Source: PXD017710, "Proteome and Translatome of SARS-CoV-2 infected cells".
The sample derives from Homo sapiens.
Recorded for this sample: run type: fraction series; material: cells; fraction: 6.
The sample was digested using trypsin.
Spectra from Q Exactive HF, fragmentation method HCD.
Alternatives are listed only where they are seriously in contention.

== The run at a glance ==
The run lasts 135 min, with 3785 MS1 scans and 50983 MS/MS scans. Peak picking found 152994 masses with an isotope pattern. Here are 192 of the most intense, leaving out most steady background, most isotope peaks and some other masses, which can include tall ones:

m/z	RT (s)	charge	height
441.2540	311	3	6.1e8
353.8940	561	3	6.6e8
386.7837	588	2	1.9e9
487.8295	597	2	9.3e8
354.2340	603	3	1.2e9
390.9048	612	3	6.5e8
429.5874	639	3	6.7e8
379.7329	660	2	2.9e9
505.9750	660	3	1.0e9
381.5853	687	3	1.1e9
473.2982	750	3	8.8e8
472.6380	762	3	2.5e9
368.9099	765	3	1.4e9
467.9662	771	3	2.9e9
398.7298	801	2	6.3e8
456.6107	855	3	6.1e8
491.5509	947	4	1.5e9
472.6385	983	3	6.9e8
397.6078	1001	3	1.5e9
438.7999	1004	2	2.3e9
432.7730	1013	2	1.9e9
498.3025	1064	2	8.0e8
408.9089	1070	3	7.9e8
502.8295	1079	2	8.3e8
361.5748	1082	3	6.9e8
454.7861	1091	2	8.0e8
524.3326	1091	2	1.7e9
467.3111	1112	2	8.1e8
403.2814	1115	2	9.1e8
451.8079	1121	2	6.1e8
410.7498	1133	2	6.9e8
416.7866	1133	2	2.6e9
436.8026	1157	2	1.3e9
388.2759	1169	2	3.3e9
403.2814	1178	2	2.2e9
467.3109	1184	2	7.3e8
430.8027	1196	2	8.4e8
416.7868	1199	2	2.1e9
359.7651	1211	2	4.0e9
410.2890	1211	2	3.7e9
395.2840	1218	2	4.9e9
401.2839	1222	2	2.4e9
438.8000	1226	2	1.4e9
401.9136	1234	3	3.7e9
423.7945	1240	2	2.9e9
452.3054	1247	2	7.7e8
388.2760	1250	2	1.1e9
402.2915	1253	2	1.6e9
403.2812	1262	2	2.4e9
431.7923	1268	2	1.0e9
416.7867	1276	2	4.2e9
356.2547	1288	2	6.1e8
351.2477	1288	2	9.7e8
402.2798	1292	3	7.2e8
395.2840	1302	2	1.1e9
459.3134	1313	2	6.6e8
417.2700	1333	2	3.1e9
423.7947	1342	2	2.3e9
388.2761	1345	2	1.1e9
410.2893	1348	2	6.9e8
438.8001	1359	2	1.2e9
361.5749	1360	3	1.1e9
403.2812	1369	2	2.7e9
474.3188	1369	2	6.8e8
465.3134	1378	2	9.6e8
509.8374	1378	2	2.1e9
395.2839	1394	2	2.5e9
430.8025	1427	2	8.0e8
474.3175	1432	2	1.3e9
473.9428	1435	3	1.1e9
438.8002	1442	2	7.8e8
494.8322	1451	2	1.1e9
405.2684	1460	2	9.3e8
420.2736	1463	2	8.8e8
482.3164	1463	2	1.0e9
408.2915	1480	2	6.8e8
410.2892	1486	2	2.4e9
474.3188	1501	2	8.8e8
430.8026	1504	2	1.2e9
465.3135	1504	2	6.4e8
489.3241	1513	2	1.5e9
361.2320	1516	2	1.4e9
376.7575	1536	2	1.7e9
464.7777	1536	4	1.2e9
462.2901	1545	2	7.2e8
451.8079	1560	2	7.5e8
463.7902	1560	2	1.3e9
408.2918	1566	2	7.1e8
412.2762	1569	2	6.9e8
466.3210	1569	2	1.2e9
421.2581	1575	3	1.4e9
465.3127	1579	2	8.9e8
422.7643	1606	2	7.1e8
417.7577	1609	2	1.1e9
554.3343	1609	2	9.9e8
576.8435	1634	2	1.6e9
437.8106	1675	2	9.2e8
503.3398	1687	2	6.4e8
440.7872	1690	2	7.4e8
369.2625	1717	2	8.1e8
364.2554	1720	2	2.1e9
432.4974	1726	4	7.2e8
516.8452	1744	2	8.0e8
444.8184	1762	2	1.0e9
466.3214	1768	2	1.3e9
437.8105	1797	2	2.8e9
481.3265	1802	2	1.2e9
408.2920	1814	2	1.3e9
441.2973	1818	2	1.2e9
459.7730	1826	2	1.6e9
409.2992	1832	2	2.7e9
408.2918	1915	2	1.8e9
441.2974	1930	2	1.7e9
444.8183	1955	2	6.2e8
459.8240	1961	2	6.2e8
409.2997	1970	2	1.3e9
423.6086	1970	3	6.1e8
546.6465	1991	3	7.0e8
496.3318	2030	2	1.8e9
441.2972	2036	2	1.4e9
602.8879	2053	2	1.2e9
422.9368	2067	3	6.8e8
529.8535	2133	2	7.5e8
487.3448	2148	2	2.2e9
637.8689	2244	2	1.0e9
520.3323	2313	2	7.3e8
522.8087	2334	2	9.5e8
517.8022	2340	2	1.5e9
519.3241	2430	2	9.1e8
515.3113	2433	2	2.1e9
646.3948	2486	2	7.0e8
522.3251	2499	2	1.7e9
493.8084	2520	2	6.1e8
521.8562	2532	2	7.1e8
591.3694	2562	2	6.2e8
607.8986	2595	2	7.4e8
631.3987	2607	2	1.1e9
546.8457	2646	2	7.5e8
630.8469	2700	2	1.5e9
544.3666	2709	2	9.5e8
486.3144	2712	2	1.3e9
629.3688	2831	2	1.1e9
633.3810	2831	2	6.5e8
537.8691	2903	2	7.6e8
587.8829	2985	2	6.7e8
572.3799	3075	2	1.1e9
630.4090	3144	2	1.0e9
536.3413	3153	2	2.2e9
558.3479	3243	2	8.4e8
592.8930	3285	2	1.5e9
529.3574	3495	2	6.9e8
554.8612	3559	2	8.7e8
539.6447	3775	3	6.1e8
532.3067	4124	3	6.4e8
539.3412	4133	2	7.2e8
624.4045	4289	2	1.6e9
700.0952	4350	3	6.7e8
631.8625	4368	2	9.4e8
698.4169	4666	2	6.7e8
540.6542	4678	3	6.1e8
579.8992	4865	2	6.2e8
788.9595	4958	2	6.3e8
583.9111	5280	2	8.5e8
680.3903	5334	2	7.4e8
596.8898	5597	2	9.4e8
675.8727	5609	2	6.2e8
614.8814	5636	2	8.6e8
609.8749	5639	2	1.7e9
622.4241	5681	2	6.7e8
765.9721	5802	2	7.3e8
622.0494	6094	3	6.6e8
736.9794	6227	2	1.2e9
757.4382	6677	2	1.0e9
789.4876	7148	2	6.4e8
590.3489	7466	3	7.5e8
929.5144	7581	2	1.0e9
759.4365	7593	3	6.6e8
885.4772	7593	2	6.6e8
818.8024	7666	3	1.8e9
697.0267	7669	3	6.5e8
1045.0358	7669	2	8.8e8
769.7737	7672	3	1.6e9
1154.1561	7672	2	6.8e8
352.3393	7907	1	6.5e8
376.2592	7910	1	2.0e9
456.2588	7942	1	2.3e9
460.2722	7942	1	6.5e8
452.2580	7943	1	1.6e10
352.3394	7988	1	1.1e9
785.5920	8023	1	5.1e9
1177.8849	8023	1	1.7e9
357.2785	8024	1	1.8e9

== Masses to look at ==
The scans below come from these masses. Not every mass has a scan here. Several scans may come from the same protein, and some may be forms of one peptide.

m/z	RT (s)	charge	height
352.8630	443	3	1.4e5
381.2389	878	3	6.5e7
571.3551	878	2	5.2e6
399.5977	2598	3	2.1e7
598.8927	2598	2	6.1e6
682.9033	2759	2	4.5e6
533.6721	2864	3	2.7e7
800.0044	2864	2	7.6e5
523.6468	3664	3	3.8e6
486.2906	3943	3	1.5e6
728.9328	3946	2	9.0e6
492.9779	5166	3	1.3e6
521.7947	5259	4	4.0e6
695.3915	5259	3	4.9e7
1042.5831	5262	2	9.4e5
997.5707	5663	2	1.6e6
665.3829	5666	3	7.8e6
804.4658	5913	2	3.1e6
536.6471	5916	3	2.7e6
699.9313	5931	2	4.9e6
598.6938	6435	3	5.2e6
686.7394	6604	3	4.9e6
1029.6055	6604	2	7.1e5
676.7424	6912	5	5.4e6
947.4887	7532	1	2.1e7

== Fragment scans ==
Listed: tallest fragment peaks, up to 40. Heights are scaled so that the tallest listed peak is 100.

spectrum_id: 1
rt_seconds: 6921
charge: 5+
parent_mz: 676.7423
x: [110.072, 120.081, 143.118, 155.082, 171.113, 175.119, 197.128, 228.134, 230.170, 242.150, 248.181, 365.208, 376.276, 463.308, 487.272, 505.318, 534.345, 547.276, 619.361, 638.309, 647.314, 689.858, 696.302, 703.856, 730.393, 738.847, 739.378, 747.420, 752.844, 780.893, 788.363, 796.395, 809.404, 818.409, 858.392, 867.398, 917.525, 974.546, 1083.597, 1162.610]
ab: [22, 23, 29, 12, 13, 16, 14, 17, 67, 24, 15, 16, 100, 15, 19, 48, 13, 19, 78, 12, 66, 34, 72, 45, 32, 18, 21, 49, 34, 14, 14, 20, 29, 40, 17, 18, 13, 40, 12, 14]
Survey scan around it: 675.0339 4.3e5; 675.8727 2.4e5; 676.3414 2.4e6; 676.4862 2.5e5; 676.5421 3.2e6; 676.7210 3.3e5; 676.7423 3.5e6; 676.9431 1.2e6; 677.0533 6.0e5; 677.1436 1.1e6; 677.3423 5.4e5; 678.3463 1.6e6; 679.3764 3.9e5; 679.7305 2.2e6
Shortlist: unidentified

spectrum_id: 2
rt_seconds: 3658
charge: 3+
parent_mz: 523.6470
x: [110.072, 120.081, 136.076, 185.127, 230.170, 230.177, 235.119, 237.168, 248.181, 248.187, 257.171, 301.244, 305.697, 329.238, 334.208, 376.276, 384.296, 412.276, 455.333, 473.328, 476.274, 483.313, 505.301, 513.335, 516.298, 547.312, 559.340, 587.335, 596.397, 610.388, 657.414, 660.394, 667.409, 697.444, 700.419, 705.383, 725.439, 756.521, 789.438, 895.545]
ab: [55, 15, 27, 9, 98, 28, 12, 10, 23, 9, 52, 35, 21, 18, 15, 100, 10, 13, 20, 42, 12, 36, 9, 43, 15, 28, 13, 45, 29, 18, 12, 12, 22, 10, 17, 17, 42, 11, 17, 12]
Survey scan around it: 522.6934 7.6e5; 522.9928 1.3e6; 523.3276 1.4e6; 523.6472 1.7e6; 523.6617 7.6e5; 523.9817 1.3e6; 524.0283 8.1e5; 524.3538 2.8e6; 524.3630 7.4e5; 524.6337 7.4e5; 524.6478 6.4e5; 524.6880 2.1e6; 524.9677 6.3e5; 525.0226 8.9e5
Shortlist: {"[+229.1629]-VM[+15.9949]ALELGPHK[+229.1629]": 0.99}
Source protein: L-xylulose reductase (DCXR, Q7Z4W1)
Marked peaks: 110.072 is imm(H), 185.127 is AL internal, 230.170 is tag ion, 235.119 is PH internal, 257.171 is y2++, 301.244 is a1, 305.697 is y3++, 329.238 is b1, 334.208 is y4++, 376.276 is y1, 412.276 is b2-CH4SO, 476.274 is b2, 483.313 is b3-CH4SO, 513.335 is y2, 547.312 is b3, 596.397 is b4-CH4SO, 610.388 is y3, 660.394 is b4, 667.409 is y4, 725.439 is b5-CH4SO, 789.438 is b5, 895.545 is b7-CH4SO

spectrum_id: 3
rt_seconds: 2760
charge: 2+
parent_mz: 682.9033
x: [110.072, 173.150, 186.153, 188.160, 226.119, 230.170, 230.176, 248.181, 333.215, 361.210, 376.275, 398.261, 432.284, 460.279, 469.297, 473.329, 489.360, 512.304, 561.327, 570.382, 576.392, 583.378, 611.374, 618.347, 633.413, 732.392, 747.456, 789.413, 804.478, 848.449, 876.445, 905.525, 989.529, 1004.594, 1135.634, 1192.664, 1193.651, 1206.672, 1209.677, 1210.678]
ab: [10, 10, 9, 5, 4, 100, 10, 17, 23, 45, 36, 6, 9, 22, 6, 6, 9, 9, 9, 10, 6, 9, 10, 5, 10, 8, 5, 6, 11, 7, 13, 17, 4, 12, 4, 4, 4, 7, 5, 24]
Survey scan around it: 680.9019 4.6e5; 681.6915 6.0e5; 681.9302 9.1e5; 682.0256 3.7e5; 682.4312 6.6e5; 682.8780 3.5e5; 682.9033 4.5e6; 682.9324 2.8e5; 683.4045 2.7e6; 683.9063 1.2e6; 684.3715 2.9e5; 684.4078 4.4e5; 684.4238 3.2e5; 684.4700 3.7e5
Shortlist: {"[+229.1629]-MVTGNGSLK[+229.1629]": 0.99}
Source protein: DNA mismatch repair protein Msh6 (MSH6, P52701)
Marked peaks: 230.170 is tag ion, 333.215 is a1, 361.210 is b1, 376.275 is y1, 432.284 is a2, 460.279 is b2, 489.360 is y2, 561.327 is b3, 576.392 is y3, 618.347 is b4, 633.413 is y4, 732.392 is b5, 747.456 is y5, 789.413 is b6, 804.478 is y6, 848.449 is a7, 876.445 is b7, 905.525 is y7, 989.529 is b8, 1004.594 is y8

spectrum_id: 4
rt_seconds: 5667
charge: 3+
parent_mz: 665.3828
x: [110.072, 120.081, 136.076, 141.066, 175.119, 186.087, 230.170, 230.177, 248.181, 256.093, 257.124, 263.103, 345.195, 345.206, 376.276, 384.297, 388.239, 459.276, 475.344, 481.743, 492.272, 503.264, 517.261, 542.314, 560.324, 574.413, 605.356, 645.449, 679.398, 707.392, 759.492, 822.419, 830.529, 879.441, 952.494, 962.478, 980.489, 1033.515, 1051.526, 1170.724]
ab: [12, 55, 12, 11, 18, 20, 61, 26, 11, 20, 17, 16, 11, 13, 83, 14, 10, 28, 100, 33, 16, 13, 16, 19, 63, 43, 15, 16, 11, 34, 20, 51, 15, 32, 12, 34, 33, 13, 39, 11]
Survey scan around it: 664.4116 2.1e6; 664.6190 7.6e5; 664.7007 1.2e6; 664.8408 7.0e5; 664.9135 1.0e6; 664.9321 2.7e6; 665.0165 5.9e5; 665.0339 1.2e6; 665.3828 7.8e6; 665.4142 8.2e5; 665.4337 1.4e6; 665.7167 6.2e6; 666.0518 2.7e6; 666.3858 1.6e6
Shortlist: {"[+229.1629]-GTATFDGTAIANAVVK[+229.1629]": 0.99}
Source protein: DNA mismatch repair protein Msh6 (MSH6, P52701)
Marked peaks: 120.081 is imm(F), 186.087 is AN internal, 230.170 is tag ion, 257.124 is ANA internal, 263.103 is FD internal, 376.276 is y1, 388.239 is b2, 459.276 is b3, 475.344 is y2, 542.314 is b4-H2O, 560.324 is b4, 574.413 is y3, 645.449 is y4, 679.398 is a5, 707.392 is b5, 759.492 is y5, 822.419 is b6, 830.529 is y6, 879.441 is b7, 952.494 is a8, 962.478 is b8-H2O, 980.489 is b8, 1033.515 is b9-H2O, 1051.526 is b9

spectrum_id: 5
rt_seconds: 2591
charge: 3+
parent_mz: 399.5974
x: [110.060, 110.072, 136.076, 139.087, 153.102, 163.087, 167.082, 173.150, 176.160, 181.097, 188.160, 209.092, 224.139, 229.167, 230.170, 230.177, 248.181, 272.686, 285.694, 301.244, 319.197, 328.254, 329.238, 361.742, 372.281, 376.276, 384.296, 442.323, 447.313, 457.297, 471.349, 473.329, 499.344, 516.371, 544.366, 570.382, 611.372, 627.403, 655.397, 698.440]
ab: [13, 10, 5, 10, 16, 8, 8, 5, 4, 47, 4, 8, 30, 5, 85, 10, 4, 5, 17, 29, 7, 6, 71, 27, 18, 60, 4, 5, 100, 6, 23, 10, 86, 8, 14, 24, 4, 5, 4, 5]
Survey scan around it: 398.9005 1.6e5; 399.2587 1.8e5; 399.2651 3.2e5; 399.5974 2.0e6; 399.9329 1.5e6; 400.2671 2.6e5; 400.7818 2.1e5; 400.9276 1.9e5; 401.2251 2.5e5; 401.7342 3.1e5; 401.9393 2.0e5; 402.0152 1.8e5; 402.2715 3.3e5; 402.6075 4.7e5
Shortlist: {"[+229.1629]-VIANPPK[+229.1629]": 0.98}
Source protein: Adiponectin receptor protein 1 (ADIPOR1, Q96A54)
Marked peaks: 230.170 is tag ion, 285.694 is y3++, 301.244 is a1, 329.238 is b1, 376.276 is y1, 442.323 is b2, 473.329 is y2, 570.382 is y3, 627.403 is b4

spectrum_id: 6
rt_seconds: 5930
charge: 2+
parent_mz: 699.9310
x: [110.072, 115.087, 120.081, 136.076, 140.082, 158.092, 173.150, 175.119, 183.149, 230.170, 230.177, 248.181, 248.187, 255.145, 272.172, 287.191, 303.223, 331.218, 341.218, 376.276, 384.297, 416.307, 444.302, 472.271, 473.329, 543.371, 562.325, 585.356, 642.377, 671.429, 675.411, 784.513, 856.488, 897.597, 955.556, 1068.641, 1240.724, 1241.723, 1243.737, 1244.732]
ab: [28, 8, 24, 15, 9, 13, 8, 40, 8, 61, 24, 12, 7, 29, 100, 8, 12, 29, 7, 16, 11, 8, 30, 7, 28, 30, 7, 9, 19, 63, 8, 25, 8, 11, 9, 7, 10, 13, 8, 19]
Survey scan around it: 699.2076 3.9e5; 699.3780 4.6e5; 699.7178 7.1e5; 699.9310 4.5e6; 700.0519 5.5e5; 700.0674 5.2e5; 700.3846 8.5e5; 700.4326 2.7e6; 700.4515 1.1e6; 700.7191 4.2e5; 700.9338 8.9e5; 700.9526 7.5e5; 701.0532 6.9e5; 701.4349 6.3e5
Shortlist: {"[+229.1629]-TLVQILTEPR": 0.99}
Source protein: ATP-dependent clpX-like chaperone, mitochondrial (CLPX, O76031)
Marked peaks: 158.092 is y1-NH3, 175.119 is y1, 230.170 is tag ion, 255.145 is y2-NH3, 272.172 is y2, 303.223 is a1, 331.218 is b1, 341.218 is LVQ internal, 416.307 is a2, 444.302 is b2, 543.371 is b3, 671.429 is b4, 784.513 is b5, 856.488 is y7, 897.597 is b6, 955.556 is y8, 1068.641 is y9

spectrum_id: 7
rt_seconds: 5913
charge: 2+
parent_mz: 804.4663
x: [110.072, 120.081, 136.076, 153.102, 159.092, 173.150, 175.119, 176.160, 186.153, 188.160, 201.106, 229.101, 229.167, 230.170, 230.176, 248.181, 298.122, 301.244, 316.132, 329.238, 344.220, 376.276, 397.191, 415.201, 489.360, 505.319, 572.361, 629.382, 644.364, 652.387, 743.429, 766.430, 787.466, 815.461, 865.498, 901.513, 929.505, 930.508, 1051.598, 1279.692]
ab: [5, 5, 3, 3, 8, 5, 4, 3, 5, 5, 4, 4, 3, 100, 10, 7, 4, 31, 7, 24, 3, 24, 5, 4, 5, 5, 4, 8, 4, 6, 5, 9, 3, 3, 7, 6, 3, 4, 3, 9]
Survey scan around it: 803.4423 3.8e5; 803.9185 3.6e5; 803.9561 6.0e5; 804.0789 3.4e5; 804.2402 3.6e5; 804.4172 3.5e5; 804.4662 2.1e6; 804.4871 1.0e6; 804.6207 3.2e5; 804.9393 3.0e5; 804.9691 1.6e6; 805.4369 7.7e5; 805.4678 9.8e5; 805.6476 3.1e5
Shortlist: {"[+229.1629]-VPMSVVNFEK[+229.1629]": 0.99}
Source protein: Large ribosomal subunit protein bL9m (MRPL9, Q9BYD2)
Marked peaks: 120.081 is imm(F), 230.170 is tag ion, 298.122 is PMS-H2O internal, 301.244 is a1, 316.132 is PMS internal, 329.238 is b1, 376.276 is y1, 415.201 is PMSV internal, 505.319 is y2, 644.364 is b4, 652.387 is y3, 743.429 is b5, 766.430 is y4, 865.498 is y5, 1051.598 is y7, 1279.692 is y9

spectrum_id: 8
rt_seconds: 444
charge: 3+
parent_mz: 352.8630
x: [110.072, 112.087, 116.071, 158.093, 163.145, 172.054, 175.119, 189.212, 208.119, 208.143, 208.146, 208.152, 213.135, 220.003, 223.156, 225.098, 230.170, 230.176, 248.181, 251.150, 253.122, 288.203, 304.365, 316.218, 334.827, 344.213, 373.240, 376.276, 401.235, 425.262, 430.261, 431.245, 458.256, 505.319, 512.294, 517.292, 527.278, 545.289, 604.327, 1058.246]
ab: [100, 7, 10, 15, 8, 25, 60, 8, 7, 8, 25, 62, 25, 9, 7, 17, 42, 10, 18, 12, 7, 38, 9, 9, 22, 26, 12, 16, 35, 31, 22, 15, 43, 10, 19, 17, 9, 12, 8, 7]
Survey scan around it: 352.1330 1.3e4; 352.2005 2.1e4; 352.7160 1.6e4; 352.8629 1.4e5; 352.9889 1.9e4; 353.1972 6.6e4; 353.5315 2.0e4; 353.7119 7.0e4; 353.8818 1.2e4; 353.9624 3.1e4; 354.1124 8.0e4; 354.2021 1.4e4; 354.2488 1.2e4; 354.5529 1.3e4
Shortlist: {"[+229.1629]-GGGGSSHLR": 0.99}
Source protein: GRB10-interacting GYF protein 1 (GIGYF1, O75420)
Marked peaks: 110.072 is imm(H), 112.087 is imm(R-NH3), 158.093 is y1-NH3, 175.119 is y1, 213.135 is y3++, 223.156 is HL-CO internal, 225.098 is SH internal, 230.170 is tag ion, 251.150 is HL internal, 288.203 is y2, 316.218 is a2, 344.213 is b2, 373.240 is a3, 401.235 is b3, 425.262 is y3, 430.261 is a4, 458.256 is b4, 512.294 is y4, 517.292 is a5, 527.278 is b5-H2O, 545.289 is b5

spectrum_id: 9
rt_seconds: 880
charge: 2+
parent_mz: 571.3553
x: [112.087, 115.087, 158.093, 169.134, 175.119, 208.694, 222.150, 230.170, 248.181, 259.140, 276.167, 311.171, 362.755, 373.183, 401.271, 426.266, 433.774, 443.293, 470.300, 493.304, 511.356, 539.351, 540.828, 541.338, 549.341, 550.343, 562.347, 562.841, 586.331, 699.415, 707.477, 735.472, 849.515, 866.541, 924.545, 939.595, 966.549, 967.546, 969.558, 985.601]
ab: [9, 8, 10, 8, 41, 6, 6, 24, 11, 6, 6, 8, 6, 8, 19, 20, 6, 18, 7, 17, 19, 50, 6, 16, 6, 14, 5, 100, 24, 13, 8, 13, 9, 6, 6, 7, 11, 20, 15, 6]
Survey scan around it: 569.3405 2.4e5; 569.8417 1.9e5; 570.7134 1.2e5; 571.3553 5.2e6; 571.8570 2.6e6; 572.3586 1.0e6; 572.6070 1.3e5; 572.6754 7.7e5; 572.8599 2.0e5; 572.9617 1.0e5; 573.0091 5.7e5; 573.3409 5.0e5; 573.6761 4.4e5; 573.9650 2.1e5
Shortlist: {"[+229.1629]-GRIPVNTR": 0.99}
Source protein: Dihydrolipoyl dehydrogenase, mitochondrial (DLD, P09622)
Marked peaks: 112.087 is imm(R-NH3), 158.093 is y1-NH3, 175.119 is y1, 230.170 is tag ion, 259.140 is y2-NH3, 276.167 is y2, 311.171 is PVN internal, 373.183 is y3-NH3, 426.266 is b2-NH3, 433.774 is b6++, 443.293 is b2, 539.351 is b3-NH3, 562.347 is parent-H2O++, 562.841 is parent-NH3++, 586.331 is y5, 699.415 is y6, 735.472 is b5-NH3, 849.515 is b6-NH3, 866.541 is b6

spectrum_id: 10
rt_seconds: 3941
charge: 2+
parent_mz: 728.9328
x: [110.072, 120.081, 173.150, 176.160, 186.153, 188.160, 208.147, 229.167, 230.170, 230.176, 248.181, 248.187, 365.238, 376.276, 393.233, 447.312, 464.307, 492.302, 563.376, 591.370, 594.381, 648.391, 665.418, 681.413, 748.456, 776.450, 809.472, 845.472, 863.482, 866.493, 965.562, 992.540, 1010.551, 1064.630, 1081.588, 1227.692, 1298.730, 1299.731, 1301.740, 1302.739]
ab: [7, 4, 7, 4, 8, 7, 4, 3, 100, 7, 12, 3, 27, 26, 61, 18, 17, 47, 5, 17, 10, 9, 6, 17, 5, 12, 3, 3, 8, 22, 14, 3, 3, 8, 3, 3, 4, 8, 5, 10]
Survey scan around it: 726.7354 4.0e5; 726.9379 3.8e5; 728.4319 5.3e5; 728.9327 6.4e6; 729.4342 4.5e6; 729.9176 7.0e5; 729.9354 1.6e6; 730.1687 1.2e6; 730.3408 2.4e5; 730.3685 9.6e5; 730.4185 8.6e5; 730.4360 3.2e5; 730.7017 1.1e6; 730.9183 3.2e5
Shortlist: {"[+229.1629]-YVVGQSFAK[+229.1629]": 0.99}
Source protein: ATP-dependent clpX-like chaperone, mitochondrial (CLPX, O76031)
Marked peaks: 120.081 is imm(F), 230.170 is tag ion, 365.238 is a1, 376.276 is y1, 393.233 is b1, 447.312 is y2, 464.307 is a2, 492.302 is b2, 563.376 is a3, 591.370 is b3, 594.381 is y3, 648.391 is b4, 681.413 is y4, 748.456 is a5, 776.450 is b5, 809.472 is y5, 845.472 is b6-H2O, 863.482 is b6, 866.493 is y6, 965.562 is y7, 992.540 is b7-H2O, 1010.551 is b7, 1064.630 is y8, 1081.588 is b8

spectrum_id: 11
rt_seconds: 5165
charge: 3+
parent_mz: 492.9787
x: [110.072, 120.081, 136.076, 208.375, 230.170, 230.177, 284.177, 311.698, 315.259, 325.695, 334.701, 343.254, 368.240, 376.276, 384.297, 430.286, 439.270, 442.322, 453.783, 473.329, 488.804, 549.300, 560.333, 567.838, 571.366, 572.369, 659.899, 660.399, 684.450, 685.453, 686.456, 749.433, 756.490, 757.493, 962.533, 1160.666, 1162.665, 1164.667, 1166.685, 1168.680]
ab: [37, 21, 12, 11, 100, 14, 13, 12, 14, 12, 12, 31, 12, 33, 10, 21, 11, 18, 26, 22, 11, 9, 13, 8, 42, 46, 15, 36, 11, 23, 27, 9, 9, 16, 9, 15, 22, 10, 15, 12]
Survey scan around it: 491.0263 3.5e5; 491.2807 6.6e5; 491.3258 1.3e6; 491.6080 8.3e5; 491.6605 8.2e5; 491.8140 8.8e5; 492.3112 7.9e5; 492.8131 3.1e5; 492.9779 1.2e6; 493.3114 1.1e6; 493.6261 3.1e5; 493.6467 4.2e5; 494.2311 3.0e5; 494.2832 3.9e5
Shortlist: {"[+229.1629]-LLDIFGVNK[+229.1629]": 0.35}
Source protein: Transient receptor potential cation channel subfamily M member 3 (TRPM3, Q9HCF6), if the peptide is right
Marked peaks: 120.081 is imm(F), 230.170 is tag ion, 315.259 is a1, 343.254 is b1, 376.276 is y1, 453.783 is y6++, 567.838 is y8++, 571.366 is b3, 684.450 is b4

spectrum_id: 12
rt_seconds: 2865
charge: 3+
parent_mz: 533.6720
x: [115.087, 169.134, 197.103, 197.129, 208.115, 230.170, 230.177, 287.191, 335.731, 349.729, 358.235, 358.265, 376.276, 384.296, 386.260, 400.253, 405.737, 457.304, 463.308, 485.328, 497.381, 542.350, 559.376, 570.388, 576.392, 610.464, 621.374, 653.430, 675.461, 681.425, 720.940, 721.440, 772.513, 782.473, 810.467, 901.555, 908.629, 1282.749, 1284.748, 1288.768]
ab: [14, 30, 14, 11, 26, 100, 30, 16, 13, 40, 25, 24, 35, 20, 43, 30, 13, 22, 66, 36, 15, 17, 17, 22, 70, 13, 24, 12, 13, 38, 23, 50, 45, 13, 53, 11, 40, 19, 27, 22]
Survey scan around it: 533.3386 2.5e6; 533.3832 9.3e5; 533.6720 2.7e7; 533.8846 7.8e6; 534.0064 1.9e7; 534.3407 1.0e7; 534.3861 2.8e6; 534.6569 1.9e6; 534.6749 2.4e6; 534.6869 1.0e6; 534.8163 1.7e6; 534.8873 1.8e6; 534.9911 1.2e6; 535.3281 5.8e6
Shortlist: {"[+229.1629]-GVVGREPVLSK[+229.1629]": 0.99}
Source protein: Polymerase delta-interacting protein 2 (POLDIP2, Q9Y2S7)
Marked peaks: 169.134 is PV-CO internal, 197.129 is PV internal, 230.170 is tag ion, 287.191 is b1, 349.729 is b5++, 358.265 is a2, 376.276 is y1, 386.260 is b2, 405.737 is b6-NH3++, 463.308 is y2, 485.328 is b3, 542.350 is b4, 576.392 is y3, 675.461 is y4, 681.425 is b5-NH3, 772.513 is y5, 810.467 is b6-NH3, 901.555 is y6

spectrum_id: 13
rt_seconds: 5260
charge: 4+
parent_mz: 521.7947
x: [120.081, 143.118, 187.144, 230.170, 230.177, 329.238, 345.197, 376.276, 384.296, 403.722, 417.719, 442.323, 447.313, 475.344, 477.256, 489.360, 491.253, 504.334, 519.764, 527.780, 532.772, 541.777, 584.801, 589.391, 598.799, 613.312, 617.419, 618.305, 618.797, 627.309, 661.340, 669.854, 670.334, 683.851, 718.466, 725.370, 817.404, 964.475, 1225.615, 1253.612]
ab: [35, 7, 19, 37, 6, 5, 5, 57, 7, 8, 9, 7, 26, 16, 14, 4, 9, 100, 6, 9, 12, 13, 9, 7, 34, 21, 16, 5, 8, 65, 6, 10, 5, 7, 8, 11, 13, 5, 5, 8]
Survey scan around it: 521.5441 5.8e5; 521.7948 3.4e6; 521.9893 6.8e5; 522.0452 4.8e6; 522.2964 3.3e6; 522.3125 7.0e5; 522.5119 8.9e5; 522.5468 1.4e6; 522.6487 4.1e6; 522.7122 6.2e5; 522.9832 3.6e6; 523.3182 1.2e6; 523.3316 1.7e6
Shortlist: {"[+229.1629]-DREGFFTNGLTLGAK[+229.1629]": 0.99}
Source protein: Profilin-2 (PFN2, P35080)
Marked peaks: 120.081 is imm(F), 230.170 is tag ion, 345.197 is b1, 376.276 is y1, 417.719 is b5++, 447.313 is y2, 491.253 is b6++, 504.334 is y3, 532.772 is b7-H2O++, 541.777 is b7++, 598.799 is b8++, 613.312 is b3-NH3, 617.419 is y4, 618.305 is b9-H2O++, 618.797 is b9-NH3++, 627.309 is b9++, 670.334 is b4-NH3, 683.851 is b10++, 718.466 is y5, 725.370 is b11-H2O++, 817.404 is b5-NH3, 964.475 is b6-NH3, 1225.615 is a9, 1253.612 is b9

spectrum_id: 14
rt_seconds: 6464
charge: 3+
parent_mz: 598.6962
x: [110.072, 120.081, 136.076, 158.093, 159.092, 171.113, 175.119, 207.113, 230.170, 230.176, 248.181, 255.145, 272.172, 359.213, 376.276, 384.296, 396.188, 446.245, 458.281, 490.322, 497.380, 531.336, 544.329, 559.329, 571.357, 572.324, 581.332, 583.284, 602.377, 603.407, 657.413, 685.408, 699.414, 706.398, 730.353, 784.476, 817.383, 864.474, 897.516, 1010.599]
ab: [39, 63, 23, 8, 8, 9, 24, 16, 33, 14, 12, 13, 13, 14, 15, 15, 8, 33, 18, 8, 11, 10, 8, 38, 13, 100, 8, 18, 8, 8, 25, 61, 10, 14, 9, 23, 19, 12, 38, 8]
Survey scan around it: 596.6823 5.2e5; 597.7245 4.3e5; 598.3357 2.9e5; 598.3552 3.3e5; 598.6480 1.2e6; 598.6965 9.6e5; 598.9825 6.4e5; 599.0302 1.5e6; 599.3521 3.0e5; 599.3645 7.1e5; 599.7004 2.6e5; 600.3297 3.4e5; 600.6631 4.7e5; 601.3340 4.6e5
Shortlist: {"[+229.1629]-EVNIVLPTQSIVPR": 0.99}
Source protein: Nitric oxide-associated protein 1 (NOA1, Q8NC60)
Marked peaks: 158.093 is y1-NH3, 175.119 is y1, 230.170 is tag ion, 255.145 is y2-NH3, 272.172 is y2, 359.213 is b1, 458.281 is b2, 544.329 is a3, 571.357 is y5, 572.324 is b3, 657.413 is a4, 685.408 is b4, 699.414 is y6, 784.476 is b5, 897.516 is y8, 1010.599 is y9

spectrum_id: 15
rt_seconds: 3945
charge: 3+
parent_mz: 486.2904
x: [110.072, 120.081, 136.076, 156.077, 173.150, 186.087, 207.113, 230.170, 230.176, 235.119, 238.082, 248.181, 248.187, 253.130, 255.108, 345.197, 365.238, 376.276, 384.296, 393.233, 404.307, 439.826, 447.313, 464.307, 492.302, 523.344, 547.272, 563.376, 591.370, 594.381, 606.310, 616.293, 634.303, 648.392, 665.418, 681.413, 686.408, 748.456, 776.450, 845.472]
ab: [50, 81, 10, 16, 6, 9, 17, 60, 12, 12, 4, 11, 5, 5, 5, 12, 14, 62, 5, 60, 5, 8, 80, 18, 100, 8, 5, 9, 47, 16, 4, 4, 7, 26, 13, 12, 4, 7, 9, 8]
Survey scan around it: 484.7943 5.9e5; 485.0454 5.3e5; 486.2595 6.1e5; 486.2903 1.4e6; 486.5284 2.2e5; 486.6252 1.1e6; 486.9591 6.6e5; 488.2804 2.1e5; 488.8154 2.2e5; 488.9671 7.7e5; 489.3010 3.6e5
Same neutral mass as scan 10, in a different charge state and at about the same time. Shared peaks include scan 10's b2, b3, b4, b5, y1, y2, y3 and y4.
Shortlist: {"[+229.1629]-YVVGQSFAK[+229.1629]": 0.99}
Source protein: ATP-dependent clpX-like chaperone, mitochondrial (CLPX, O76031)
Marked peaks: 120.081 is imm(F), 136.076 is imm(Y), 186.087 is GQ internal, 230.170 is tag ion, 365.238 is a1, 376.276 is y1, 393.233 is b1, 447.313 is y2, 464.307 is a2, 492.302 is b2, 563.376 is a3, 591.370 is b3, 594.381 is y3, 648.392 is b4, 681.413 is y4, 748.456 is a5, 776.450 is b5, 845.472 is b6-H2O

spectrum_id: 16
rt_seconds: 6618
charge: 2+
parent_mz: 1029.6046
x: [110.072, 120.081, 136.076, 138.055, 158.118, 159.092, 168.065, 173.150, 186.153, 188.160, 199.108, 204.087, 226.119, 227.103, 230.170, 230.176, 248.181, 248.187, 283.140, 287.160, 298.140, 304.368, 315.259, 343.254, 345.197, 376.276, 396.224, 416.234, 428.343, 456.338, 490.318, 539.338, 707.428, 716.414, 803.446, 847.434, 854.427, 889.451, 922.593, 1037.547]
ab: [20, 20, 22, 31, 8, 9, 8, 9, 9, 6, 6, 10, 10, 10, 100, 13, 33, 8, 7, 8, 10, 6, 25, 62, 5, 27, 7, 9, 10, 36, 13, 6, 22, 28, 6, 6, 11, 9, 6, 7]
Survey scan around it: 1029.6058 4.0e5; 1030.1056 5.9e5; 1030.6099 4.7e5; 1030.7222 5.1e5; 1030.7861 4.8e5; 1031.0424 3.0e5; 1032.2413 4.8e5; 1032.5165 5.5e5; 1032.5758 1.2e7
Shortlist: {"[+229.1629]-LLPQGLAVYASPENK[+229.1629]": 0.99}
Source protein: Large ribosomal subunit protein bL9m (MRPL9, Q9BYD2)
Marked peaks: 136.076 is imm(Y), 230.170 is tag ion, 283.140 is PQG internal, 315.259 is a1, 343.254 is b1, 376.276 is y1, 396.224 is LPQG internal, 428.343 is a2, 456.338 is b2, 490.318 is y2, 716.414 is y4, 803.446 is y5, 922.593 is b7, 1037.547 is y7

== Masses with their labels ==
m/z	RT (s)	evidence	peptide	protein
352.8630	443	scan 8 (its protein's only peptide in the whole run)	[+229.1629]-GGGGSSHLR	GIGYF1 (rests on one peptide)
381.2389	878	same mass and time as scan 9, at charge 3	[+229.1629]-GRIPVNTR	DLD
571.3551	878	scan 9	[+229.1629]-GRIPVNTR	DLD
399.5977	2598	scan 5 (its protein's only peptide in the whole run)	[+229.1629]-VIANPPK[+229.1629]	ADIPOR1 (rests on one peptide)
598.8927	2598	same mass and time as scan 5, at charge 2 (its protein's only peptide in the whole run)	[+229.1629]-VIANPPK[+229.1629]	ADIPOR1 (rests on one peptide)
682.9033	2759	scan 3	[+229.1629]-MVTGNGSLK[+229.1629]	MSH6
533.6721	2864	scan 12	[+229.1629]-GVVGREPVLSK[+229.1629]	POLDIP2
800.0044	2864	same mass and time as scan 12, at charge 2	[+229.1629]-GVVGREPVLSK[+229.1629]	POLDIP2
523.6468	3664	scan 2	[+229.1629]-VM[+15.9949]ALELGPHK[+229.1629]	DCXR
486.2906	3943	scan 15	[+229.1629]-YVVGQSFAK[+229.1629]	CLPX
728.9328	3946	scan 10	[+229.1629]-YVVGQSFAK[+229.1629]	CLPX
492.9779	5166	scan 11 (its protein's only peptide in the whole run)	[+229.1629]-LLDIFGVNK[+229.1629] (only a guess)	TRPM3, if the peptide is right (rests on one peptide)
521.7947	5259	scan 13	[+229.1629]-DREGFFTNGLTLGAK[+229.1629]	PFN2
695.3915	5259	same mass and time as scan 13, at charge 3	[+229.1629]-DREGFFTNGLTLGAK[+229.1629]	PFN2
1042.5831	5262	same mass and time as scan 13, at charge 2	[+229.1629]-DREGFFTNGLTLGAK[+229.1629]	PFN2
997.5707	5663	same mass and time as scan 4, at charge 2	[+229.1629]-GTATFDGTAIANAVVK[+229.1629]	MSH6
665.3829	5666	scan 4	[+229.1629]-GTATFDGTAIANAVVK[+229.1629]	MSH6
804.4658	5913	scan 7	[+229.1629]-VPMSVVNFEK[+229.1629]	MRPL9
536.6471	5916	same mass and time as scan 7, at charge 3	[+229.1629]-VPMSVVNFEK[+229.1629]	MRPL9
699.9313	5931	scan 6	[+229.1629]-TLVQILTEPR	CLPX
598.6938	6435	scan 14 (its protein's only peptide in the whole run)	[+229.1629]-EVNIVLPTQSIVPR	NOA1 (rests on one peptide)
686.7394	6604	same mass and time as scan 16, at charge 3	[+229.1629]-LLPQGLAVYASPENK[+229.1629]	MRPL9
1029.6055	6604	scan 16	[+229.1629]-LLPQGLAVYASPENK[+229.1629]	MRPL9
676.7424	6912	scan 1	unknown	-
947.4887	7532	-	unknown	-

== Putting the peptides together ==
- Scans 3 and 4: 2 peptides of DNA mismatch repair protein Msh6 (MSH6, P52701). These scans cover residues 303-311 and 1218-1233 of its 1360 residues.
- Scans 6, 10 and 15: 2 peptides of ATP-dependent clpX-like chaperone, mitochondrial (CLPX, O76031). These scans cover residues 179-187 and 513-522 of its 633 residues.
- Scans 7 and 16: 2 peptides of Large ribosomal subunit protein bL9m (MRPL9, Q9BYD2). These scans cover residues 123-137 and 233-242 of its 267 residues.